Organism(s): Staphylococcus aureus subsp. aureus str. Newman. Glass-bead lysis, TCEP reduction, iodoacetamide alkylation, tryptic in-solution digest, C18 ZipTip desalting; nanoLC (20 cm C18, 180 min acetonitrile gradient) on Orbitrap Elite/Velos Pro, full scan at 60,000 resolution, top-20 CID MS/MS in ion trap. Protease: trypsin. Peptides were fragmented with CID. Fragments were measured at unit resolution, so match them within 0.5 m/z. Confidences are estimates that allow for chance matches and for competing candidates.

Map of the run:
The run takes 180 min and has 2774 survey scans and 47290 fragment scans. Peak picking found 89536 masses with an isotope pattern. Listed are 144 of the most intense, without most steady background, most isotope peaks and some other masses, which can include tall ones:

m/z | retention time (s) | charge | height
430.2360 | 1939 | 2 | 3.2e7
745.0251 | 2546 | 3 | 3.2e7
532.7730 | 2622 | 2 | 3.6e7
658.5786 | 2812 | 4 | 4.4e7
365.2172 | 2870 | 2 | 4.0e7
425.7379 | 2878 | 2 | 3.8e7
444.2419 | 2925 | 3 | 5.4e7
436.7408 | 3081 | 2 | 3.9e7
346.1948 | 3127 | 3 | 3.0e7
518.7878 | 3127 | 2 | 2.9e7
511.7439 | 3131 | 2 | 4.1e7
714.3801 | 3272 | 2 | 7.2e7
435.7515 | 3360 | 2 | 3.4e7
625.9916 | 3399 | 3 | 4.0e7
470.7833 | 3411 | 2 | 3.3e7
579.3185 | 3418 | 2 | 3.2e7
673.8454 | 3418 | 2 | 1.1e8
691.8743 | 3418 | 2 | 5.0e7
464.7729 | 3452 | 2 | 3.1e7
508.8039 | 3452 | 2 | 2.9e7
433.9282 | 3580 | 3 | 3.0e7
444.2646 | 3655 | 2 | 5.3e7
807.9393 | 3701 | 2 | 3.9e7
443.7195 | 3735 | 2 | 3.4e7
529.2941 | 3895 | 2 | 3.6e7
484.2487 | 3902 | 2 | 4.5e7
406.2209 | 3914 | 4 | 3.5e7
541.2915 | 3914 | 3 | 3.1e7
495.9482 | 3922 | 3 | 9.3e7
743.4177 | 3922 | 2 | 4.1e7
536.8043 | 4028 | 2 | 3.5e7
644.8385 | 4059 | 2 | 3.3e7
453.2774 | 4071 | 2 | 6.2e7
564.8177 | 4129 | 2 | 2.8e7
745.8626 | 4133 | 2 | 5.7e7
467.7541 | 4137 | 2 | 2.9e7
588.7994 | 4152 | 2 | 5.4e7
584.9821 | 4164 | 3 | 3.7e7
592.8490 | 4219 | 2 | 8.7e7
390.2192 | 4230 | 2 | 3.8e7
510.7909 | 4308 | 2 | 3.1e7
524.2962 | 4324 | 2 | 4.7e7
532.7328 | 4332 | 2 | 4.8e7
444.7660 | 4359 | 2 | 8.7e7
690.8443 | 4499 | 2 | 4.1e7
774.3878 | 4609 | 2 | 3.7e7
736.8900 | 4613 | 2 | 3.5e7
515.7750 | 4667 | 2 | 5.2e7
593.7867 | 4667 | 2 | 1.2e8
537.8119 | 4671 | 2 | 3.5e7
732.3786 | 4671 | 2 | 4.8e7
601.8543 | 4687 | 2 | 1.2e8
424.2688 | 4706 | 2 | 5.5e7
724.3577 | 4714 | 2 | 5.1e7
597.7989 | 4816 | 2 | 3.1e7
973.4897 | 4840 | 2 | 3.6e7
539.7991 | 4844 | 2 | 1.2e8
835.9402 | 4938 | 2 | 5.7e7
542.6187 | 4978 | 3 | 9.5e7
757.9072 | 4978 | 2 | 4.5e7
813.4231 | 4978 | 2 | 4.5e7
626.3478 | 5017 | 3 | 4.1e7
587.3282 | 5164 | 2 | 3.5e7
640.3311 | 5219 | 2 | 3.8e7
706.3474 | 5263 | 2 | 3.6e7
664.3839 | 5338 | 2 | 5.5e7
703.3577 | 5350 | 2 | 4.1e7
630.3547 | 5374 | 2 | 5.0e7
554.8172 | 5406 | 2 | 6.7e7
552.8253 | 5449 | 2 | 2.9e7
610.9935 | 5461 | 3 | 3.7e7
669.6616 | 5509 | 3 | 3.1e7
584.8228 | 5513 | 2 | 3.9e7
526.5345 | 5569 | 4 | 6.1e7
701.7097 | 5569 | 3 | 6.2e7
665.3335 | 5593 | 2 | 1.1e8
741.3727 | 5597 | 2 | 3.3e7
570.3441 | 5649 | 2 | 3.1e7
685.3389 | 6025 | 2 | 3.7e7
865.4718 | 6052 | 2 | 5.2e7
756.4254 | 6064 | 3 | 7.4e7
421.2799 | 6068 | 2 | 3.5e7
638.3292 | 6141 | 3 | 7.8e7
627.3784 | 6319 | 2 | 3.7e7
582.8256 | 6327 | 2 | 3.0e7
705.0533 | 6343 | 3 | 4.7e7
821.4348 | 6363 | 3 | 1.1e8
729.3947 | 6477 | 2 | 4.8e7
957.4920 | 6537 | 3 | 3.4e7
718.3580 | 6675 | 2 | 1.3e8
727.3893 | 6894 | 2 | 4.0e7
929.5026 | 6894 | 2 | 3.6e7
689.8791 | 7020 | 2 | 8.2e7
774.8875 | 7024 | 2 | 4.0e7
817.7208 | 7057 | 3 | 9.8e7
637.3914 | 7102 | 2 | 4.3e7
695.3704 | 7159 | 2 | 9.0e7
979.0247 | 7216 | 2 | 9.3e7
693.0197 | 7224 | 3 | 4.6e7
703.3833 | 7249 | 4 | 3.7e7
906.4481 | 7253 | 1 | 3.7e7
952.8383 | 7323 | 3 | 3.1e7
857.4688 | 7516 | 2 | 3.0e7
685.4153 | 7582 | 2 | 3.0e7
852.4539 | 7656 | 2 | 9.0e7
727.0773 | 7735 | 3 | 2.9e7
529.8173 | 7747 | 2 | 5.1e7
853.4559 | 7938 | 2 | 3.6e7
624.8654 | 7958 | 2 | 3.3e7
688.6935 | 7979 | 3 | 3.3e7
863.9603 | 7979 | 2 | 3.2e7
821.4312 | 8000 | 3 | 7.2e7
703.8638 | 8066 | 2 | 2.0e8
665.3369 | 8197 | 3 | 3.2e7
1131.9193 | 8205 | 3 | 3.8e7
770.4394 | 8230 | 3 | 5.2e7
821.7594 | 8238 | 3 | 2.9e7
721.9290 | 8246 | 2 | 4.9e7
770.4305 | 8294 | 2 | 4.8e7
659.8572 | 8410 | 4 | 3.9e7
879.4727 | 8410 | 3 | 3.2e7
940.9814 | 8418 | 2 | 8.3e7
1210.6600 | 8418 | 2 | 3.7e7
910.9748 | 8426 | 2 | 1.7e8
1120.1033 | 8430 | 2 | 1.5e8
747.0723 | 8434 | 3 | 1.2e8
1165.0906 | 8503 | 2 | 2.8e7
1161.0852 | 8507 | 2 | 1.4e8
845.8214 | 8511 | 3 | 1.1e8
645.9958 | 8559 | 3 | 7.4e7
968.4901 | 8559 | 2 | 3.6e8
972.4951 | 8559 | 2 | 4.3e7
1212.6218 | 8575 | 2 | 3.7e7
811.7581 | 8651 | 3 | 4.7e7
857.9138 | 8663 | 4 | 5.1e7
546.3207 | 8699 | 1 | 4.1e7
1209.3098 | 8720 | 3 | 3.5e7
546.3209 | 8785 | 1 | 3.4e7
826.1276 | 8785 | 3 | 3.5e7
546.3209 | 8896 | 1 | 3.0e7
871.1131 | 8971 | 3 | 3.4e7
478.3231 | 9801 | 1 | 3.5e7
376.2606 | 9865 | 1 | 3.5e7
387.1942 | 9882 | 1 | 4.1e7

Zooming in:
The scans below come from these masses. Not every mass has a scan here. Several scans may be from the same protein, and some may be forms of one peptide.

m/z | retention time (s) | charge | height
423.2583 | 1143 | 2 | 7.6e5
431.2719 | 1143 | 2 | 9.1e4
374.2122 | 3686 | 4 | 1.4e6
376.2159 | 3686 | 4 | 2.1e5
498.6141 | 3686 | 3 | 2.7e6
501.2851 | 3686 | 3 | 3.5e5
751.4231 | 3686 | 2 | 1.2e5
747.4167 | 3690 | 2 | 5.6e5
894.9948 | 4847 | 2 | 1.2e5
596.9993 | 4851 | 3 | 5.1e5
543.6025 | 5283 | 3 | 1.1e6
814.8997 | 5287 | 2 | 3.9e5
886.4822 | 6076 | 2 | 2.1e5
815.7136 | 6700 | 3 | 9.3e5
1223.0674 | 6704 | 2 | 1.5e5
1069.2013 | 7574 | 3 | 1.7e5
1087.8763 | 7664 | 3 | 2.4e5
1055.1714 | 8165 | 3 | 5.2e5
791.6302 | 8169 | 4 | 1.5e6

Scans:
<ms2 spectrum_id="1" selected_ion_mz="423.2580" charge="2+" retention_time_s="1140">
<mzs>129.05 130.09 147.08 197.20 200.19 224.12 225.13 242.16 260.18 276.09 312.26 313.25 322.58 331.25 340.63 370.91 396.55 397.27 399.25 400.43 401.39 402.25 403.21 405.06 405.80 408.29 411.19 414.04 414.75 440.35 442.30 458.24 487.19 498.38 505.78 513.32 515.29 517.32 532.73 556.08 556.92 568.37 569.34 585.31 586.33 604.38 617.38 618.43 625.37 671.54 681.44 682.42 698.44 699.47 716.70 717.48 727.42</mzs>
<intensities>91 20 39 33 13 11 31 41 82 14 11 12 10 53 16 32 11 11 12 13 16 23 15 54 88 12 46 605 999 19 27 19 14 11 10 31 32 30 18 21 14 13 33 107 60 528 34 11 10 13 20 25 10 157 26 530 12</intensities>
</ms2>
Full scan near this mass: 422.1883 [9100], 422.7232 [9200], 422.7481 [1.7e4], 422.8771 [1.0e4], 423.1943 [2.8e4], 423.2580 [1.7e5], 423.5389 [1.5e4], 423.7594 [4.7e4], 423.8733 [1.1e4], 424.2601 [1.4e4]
Best candidate: KLSGEAIK (confidence 99%)
Assigned peaks:
129.05  y_1-H2O+
147.08  y_1+
225.13  b_2-NH3+
260.18  y_2+
331.25  y_3+
414.75  precursor-H2O++
442.30  y_4-H2O+
515.29  b_5+
517.32  y_5+
569.34  b_6-NH3+
604.38  y_6+
681.44  b_7-H2O+
682.42  b_7-NH3+
699.47  b_7+
717.48  y_7+

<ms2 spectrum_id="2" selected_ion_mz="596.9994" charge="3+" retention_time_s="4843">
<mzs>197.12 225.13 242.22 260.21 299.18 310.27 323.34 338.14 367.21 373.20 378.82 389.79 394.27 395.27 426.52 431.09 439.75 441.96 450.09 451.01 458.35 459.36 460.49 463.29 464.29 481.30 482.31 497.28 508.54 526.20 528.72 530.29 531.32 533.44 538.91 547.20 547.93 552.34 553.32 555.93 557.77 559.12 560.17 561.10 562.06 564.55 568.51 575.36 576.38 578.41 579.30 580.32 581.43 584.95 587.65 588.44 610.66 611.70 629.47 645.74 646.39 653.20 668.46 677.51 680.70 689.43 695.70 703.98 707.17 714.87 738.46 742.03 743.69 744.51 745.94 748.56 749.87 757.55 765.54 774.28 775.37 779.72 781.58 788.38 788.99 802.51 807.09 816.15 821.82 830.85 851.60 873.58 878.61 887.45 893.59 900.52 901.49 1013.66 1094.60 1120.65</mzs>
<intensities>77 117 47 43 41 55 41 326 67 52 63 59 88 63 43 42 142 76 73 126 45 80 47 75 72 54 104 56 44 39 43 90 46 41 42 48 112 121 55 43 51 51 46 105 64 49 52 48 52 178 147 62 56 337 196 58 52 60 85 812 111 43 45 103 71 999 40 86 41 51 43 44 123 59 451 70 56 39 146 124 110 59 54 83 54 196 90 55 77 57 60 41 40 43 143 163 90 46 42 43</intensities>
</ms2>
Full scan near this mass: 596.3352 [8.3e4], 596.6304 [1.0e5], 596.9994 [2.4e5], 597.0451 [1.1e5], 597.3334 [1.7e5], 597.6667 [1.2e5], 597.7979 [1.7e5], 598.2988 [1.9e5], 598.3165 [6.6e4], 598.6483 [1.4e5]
Best candidate: QGIISPVTDLNVNYKK (confidence 99%)
Assigned peaks:
299.18  b_3+
394.27  b_4-H2O+
439.75  y_7++
481.30  b_5-H2O+
482.31  b_5-NH3+
547.93  y_9++
552.34  y_4+
553.32  y_4+ M+1
561.10  b_11-H2O++
578.41  b_6-H2O+
645.74  y_11++
677.51  b_7-H2O+
689.43  y_12++
745.94  y_13++
765.54  y_6+
802.51  y_14++
878.61  y_7+
1094.60  y_9+

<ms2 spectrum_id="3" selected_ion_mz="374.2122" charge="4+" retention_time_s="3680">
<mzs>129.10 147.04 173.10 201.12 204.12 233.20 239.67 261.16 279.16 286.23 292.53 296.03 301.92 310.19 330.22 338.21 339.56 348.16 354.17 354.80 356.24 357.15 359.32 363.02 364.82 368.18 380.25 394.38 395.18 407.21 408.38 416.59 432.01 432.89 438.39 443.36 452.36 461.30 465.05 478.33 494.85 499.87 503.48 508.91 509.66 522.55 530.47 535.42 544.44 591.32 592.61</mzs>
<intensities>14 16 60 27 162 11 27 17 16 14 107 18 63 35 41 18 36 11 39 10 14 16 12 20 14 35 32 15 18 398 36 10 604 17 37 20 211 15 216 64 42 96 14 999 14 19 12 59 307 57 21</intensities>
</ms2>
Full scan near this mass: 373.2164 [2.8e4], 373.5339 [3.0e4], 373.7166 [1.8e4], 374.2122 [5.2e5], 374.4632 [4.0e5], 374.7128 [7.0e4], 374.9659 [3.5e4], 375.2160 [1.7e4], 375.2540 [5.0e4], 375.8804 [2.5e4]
Best candidate: TVLHFHPALAPYK (confidence 99%)
Assigned peaks:
173.10  a_2+
201.12  b_2+
204.12  y_3++
239.67  y_4++
310.19  y_2+
368.18  b_6++
380.25  y_7++
407.21  y_3+
408.38  y_3+ M+1
432.01  y_11+++
452.36  b_8++
465.05  y_12+++
478.33  y_4+
499.87  b_9-H2O++
508.91  b_9++
544.44  b_10++
591.32  y_5+

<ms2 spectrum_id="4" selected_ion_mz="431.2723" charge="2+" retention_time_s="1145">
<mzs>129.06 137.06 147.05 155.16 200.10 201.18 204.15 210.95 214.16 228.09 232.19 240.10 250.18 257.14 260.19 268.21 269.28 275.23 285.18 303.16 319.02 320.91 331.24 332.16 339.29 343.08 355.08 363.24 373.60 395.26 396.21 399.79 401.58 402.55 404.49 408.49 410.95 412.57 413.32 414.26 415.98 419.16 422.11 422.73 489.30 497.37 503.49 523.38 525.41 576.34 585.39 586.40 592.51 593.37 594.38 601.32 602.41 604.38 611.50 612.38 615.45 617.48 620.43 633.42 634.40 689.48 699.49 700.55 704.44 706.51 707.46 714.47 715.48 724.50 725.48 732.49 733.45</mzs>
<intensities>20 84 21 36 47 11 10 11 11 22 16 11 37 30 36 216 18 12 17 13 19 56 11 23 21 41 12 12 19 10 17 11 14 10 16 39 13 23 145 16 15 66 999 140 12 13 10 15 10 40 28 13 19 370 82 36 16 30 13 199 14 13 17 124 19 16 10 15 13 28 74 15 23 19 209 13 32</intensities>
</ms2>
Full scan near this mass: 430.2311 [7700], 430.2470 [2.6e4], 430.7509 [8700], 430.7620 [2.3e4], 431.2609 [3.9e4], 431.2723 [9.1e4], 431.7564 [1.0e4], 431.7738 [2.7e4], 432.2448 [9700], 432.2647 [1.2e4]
Best candidate: K(+8.01)LSGEAIK(+8.01) (confidence 99%)
Assigned peaks:
137.06  y_1-H2O+
155.16  y_1+
268.21  y_2+
339.29  y_3+
422.11  precursor-H2O++
576.34  b_6-H2O+
612.38  y_6+
725.48  y_7+

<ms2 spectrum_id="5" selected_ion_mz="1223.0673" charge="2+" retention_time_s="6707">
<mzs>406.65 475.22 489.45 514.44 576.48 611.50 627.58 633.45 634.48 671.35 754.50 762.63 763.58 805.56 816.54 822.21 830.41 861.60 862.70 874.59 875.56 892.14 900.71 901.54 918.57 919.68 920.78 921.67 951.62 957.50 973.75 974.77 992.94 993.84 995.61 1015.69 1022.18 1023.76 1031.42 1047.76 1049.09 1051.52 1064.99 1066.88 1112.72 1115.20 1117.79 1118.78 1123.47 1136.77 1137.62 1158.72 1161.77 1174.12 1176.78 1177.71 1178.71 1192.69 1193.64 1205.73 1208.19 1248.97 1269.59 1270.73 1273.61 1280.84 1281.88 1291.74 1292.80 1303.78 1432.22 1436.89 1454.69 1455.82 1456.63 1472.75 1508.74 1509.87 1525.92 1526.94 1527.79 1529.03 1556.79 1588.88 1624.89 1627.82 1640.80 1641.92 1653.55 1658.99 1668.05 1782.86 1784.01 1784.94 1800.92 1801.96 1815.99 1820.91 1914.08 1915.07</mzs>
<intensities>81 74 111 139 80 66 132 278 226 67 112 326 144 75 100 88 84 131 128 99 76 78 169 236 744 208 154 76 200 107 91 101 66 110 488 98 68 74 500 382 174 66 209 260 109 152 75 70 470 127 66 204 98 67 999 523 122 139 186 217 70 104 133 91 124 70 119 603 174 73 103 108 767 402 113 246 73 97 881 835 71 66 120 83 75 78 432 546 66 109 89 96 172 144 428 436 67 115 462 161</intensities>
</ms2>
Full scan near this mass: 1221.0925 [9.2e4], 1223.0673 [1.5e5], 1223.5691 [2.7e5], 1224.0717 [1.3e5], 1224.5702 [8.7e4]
Best candidate: VTLAFLC(+57.02)DAYDEEGVEGSKDAR (confidence 99%)
Assigned peaks:
489.45  y_4+
514.44  b_5-H2O+
576.48  y_5+
627.58  b_6-H2O+
633.45  y_6+
762.63  y_7+
763.58  y_7+ M+1
805.56  b_7+
861.60  y_8+
892.14  y_16-H2O++
900.71  y_9-H2O+
918.57  y_9+
919.68  y_9+ M+1
957.50  y_17++
973.75  b_9-H2O+
1022.18  y_18-H2O++
1031.42  y_18++
1047.76  y_10+
1066.88  y_19++
1123.47  y_20++
1136.77  b_10-H2O+
1137.62  b_10-H2O+ M+1
1158.72  y_11-H2O+
1176.78  y_11+
1177.71  y_11+ M+1
1269.59  b_11+
1270.73  b_11+ M+1
1291.74  y_12+
1292.80  y_12+ M+1
1436.89  y_13-H2O+
1454.69  y_13+
1455.82  y_13+ M+1
1508.74  y_14-NH3+
1509.87  b_13-H2O+
1525.92  y_14+
1526.94  y_14+ M+1
1640.80  y_15+
1641.92  y_15+ M+1
1782.86  y_16-H2O+
1800.92  y_16+
1801.96  y_16+ M+1
1914.08  y_17+
1915.07  y_17+ M+1

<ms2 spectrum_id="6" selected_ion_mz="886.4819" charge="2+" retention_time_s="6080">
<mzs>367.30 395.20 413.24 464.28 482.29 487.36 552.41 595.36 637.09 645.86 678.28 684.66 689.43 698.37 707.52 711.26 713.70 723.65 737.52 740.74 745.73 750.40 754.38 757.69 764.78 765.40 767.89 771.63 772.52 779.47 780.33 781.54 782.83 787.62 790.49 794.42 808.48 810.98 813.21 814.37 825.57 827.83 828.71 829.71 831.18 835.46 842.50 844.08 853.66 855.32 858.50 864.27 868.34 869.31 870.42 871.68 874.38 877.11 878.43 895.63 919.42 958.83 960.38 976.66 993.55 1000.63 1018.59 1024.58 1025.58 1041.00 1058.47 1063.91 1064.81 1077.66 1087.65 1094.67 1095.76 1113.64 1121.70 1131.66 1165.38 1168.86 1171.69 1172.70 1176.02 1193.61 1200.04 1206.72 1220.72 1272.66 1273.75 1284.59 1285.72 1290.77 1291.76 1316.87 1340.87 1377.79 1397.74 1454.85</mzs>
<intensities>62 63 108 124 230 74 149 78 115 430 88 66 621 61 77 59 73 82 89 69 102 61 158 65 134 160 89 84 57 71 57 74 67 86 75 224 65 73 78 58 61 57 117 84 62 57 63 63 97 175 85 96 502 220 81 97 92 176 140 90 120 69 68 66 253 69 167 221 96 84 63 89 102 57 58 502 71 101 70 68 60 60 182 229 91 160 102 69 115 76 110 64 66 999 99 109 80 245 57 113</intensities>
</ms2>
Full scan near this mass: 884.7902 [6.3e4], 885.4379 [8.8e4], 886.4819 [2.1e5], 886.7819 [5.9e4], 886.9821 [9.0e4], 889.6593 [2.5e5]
Against scan 2, this peptide measures about 17.03 Da lighter. Recurring here: scan 2's y_4+, y_6+, y_7+, y_9+, y_11++ and y_12++.
Best candidate: (-17.03)-QGIISPVTDLNVNYKK (confidence 99%)
Assigned peaks:
367.30  a_4+
395.20  b_4+
464.28  b_5-H2O+
482.29  b_5+
552.41  y_4+
645.86  y_11++
678.28  b_7+
689.43  y_12++
765.40  y_6+
779.47  b_8+
831.18  y_15++
878.43  y_7+
976.66  y_8-NH3+
993.55  y_8+
1077.66  y_9-NH3+
1094.67  y_9+
1095.76  y_9+ M+1
1121.70  b_11+
1193.61  y_10+
1220.72  b_12+
1272.66  y_11-H2O+
1273.75  y_11-NH3+
1290.77  y_11+
1291.76  y_11+ M+1
1377.79  y_12+

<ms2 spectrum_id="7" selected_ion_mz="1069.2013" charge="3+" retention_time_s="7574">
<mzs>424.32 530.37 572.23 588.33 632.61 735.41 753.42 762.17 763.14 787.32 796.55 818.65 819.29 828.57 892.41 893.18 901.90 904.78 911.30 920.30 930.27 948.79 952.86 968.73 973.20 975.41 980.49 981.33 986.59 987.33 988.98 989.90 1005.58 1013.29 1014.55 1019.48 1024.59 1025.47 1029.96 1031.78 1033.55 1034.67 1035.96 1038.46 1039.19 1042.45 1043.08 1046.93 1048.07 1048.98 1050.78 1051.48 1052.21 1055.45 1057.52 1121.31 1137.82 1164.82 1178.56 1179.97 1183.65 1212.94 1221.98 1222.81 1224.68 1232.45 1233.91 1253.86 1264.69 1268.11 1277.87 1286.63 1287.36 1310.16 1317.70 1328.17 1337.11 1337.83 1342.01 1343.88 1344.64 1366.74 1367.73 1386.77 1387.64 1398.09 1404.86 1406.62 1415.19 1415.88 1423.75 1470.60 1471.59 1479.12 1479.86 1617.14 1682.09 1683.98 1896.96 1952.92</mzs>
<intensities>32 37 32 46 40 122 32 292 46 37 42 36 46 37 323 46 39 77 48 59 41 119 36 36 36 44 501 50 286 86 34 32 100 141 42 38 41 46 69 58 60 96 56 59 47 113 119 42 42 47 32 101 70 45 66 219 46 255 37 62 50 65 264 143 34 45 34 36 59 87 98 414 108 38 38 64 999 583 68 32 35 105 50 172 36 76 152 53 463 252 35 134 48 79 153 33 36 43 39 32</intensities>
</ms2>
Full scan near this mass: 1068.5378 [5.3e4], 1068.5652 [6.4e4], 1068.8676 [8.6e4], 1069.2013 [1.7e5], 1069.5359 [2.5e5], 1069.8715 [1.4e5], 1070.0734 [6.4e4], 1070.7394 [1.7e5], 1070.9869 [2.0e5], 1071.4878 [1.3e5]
Best candidate: TFQGVTEDSTN(+0.98)EIFLRPETAQGIFVNYK (confidence 80%)
Assigned peaks:
424.32  y_3+
735.41  a_7+
762.17  y_13++
818.65  y_14++
892.41  y_15++
948.79  y_16++
980.49  y_26-H2O+++
986.59  y_26+++
1013.29  y_17++
1033.55  b_18++
1121.31  y_19++
1164.82  y_20++
1183.65  b_21++
1221.98  y_21++
1277.87  y_22-H2O++
1286.63  y_22++
1337.11  y_23++
1366.74  y_12+
1367.73  y_12+ M+1
1386.77  y_24++
1415.19  y_25++
1423.75  b_13+
1470.60  y_26-H2O++ or y_26-NH3++

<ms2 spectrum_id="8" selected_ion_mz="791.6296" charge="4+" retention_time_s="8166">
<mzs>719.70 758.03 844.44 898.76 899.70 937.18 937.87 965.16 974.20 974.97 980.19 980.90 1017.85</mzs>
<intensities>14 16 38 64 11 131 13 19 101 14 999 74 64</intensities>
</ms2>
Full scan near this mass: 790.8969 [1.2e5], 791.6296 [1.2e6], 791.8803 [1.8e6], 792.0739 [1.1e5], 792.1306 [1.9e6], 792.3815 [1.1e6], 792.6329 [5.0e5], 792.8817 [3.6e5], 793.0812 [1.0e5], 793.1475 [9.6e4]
Best candidate: LIEDYMQDVKGDENFIADGLSFEQMKK (confidence 90%)
Assigned peaks:
844.44  y_22+++
898.76  y_23+++
974.20  y_25-H2O+++ or y_25-NH3+++
980.19  y_25+++
1017.85  y_26+++

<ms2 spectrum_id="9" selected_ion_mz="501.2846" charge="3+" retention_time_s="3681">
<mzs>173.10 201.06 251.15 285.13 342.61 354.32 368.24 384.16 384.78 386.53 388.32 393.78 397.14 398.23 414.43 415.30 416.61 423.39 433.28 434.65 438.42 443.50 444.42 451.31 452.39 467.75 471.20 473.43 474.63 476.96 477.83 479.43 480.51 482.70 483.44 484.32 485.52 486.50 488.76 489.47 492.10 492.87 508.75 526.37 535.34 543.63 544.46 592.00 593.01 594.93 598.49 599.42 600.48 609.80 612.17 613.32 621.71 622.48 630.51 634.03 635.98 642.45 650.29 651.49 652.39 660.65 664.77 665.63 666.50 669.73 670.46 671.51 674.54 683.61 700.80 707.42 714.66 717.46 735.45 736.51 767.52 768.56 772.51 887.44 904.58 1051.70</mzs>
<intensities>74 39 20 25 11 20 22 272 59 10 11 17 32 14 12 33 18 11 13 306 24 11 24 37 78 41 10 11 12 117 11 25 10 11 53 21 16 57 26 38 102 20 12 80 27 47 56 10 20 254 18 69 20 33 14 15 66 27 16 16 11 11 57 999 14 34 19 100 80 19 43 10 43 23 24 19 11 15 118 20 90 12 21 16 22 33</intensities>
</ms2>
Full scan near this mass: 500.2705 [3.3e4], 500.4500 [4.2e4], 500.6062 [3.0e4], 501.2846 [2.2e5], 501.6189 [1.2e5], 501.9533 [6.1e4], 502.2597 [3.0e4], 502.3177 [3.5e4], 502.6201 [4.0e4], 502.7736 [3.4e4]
Relative to scan 3, the neutral mass is about 8.01 Da heavier. Shared peaks include that scan's b_2+, b_6++, b_8++ and b_10++. Moved by the same mass, divided by the ion's charge: that scan's y_3+ to 415.30, y_5+ to 599.42, y_7++ to 384.16, y_11+++ to 434.65.
Best candidate: TVLHFHPALAPYK(+8.01) (confidence 99%)
Assigned peaks:
173.10  a_2+
201.06  b_2+
368.24  b_6++
384.16  y_7++
415.30  y_3+
434.65  y_11+++
451.31  b_4+
452.39  b_8++
526.37  y_9++
544.46  b_10++
593.01  b_11++
594.93  y_10++
599.42  y_5+
600.48  y_5+ M+1
651.49  y_11++
665.63  b_12-H2O++
670.46  y_6+
671.51  y_6+ M+1
674.54  b_12++
735.45  b_6+
736.51  b_6+ M+1
767.52  y_7+
768.56  y_7+ M+1
904.58  y_8+
1051.70  y_9+

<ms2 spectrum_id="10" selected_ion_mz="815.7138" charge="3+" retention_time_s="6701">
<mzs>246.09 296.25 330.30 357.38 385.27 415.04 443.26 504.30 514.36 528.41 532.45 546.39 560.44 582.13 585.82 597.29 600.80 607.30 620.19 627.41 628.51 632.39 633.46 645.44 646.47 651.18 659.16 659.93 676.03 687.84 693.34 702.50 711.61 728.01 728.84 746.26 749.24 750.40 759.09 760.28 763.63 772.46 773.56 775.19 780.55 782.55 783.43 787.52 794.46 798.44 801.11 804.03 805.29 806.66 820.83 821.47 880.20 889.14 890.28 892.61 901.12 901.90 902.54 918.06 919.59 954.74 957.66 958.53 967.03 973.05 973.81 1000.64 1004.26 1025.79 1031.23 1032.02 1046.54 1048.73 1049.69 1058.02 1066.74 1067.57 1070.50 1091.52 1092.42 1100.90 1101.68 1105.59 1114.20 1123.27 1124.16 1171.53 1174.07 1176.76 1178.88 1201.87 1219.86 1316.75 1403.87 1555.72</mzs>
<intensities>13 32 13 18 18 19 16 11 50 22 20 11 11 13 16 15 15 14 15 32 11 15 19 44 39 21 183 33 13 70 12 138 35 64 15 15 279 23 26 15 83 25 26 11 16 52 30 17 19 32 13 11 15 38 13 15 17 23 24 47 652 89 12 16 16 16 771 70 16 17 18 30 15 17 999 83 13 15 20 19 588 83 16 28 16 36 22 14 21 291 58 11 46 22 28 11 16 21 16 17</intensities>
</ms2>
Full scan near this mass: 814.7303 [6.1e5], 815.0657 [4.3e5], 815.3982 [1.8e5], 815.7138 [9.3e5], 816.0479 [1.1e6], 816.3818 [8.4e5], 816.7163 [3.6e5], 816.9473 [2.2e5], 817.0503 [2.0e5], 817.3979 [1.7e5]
Same neutral mass as scan 5, at another charge and at about the same time. The peaks in common include scan 5's y_17++, y_18++, y_19++ and y_20++.
Best candidate: VTLAFLC(+57.02)DAYDEEGVEGSKDAR (confidence 99%)
Assigned peaks:
296.25  b_3-H2O+
514.36  b_5-H2O+
627.41  b_6-H2O+
628.51  b_6-H2O+ M+1
645.44  b_6+
687.84  y_18+++
711.61  y_19+++
728.01  y_13++
749.24  y_20+++
763.63  y_14++
901.12  y_16++
957.66  y_17++
1031.23  y_18++
1066.74  y_19++
1091.52  b_20-H2O++
1114.20  y_20-H2O++
1123.27  y_20++

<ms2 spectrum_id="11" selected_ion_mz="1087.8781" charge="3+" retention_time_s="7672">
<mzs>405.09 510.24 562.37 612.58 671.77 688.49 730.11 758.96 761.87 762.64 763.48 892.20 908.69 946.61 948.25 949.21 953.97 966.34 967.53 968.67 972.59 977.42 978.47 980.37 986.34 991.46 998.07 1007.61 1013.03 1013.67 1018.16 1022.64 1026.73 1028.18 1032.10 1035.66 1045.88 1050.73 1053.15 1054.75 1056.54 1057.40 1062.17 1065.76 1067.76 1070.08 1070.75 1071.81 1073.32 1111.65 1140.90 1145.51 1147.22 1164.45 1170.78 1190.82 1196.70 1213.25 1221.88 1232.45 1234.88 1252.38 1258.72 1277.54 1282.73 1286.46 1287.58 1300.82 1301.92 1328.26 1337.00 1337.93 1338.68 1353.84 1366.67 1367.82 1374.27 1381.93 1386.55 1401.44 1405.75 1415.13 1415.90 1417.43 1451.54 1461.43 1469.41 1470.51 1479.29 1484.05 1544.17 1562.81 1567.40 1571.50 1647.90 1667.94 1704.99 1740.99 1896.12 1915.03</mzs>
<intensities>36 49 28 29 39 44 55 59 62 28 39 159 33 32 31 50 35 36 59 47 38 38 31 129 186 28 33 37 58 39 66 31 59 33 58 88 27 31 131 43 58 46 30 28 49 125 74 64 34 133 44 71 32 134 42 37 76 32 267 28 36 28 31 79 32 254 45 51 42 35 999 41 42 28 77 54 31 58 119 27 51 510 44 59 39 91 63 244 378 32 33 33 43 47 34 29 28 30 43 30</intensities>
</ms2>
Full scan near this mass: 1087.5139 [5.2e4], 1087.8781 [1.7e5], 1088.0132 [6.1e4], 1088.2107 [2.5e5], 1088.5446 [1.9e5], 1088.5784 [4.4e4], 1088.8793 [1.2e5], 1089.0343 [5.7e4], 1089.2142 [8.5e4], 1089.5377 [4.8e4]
Best candidate: (+57.02)-TFQGVTEDSTNEIFLRPETAQGIFVNYK (confidence 70%)
Assigned peaks:
892.20  y_15++
980.37  y_26-H2O+++
986.34  y_26+++
1013.03  y_17++
1035.66  y_27+++
1070.08  y_18++
1111.65  y_19-H2O++
1164.45  y_20++
1221.88  y_21++
1286.46  y_22++
1337.00  y_23++
1386.55  y_24++
1415.13  y_25++
1461.43  b_13-H2O+
1470.51  y_26-NH3++

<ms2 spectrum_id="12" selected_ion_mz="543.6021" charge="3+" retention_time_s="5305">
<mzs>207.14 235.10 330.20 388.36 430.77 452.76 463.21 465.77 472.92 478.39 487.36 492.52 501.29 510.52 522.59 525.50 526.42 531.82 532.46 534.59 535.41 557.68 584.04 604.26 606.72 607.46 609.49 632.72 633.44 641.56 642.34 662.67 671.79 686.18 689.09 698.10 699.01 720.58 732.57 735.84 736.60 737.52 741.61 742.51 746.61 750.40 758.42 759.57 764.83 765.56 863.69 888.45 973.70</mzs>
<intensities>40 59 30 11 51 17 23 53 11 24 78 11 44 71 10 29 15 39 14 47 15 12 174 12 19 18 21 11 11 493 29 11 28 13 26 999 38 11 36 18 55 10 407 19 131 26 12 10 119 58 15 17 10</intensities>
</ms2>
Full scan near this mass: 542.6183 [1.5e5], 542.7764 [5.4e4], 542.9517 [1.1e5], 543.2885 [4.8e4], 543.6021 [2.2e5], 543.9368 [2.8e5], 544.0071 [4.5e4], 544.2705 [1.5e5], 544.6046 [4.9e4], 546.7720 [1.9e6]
Best candidate: FSIDFDESQSIGKR (confidence 99%)
Assigned peaks:
207.14  a_2+
235.10  b_2+
330.20  b_3-H2O+
463.21  b_4+
465.77  y_12+++
501.29  y_9-H2O++
510.52  y_9++
584.04  y_10++
641.56  y_11++
698.10  y_12++
741.61  y_13++

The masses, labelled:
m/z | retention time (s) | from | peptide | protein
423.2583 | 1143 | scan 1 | KLSGEAIK | glyQS
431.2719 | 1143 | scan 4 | K(+8.01)LSGEAIK(+8.01) | glyQS
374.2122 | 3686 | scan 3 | TVLHFHPALAPYK | glyQS
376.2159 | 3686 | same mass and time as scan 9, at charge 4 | TVLHFHPALAPYK(+8.01) | glyQS
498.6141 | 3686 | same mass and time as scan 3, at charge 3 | TVLHFHPALAPYK | glyQS
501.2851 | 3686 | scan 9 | TVLHFHPALAPYK(+8.01) | glyQS
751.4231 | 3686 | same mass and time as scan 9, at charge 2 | TVLHFHPALAPYK(+8.01) | glyQS
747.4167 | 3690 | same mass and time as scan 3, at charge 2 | TVLHFHPALAPYK | glyQS
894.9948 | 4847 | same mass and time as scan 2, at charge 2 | QGIISPVTDLNVNYKK | 4-hydroxybenzoyl-CoA thioesterase (A0A0H3KG99)
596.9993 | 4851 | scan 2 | QGIISPVTDLNVNYKK | 4-hydroxybenzoyl-CoA thioesterase (A0A0H3KG99)
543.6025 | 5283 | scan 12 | FSIDFDESQSIGKR | glyQS
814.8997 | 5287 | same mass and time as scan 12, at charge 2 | FSIDFDESQSIGKR | glyQS
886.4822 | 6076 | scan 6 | (-17.03)-QGIISPVTDLNVNYKK | 4-hydroxybenzoyl-CoA thioesterase (A0A0H3KG99)
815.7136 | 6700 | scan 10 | VTLAFLC(+57.02)DAYDEEGVEGSKDAR | glyQS
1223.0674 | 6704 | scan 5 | VTLAFLC(+57.02)DAYDEEGVEGSKDAR | glyQS
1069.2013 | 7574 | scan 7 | TFQGVTEDSTN(+0.98)EIFLRPETAQGIFVNYK (uncertain) | glyQS, if the peptide is right
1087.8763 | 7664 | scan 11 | (+57.02)-TFQGVTEDSTNEIFLRPETAQGIFVNYK (uncertain) | glyQS, if the peptide is right
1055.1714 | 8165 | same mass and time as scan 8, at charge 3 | LIEDYMQDVKGDENFIADGLSFEQMKK | glyQS
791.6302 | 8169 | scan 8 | LIEDYMQDVKGDENFIADGLSFEQMKK | glyQS

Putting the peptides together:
- Scans 1, 3, 4, 5, 8, 9, 10 and 12: 5 peptides of Glycine--tRNA ligase (glyQS, A6QHA8). These scans cover residues 102-128, 338-372, 381-388 and 397-410 of its 463 residues. Scans 7 and 11 may belong here too.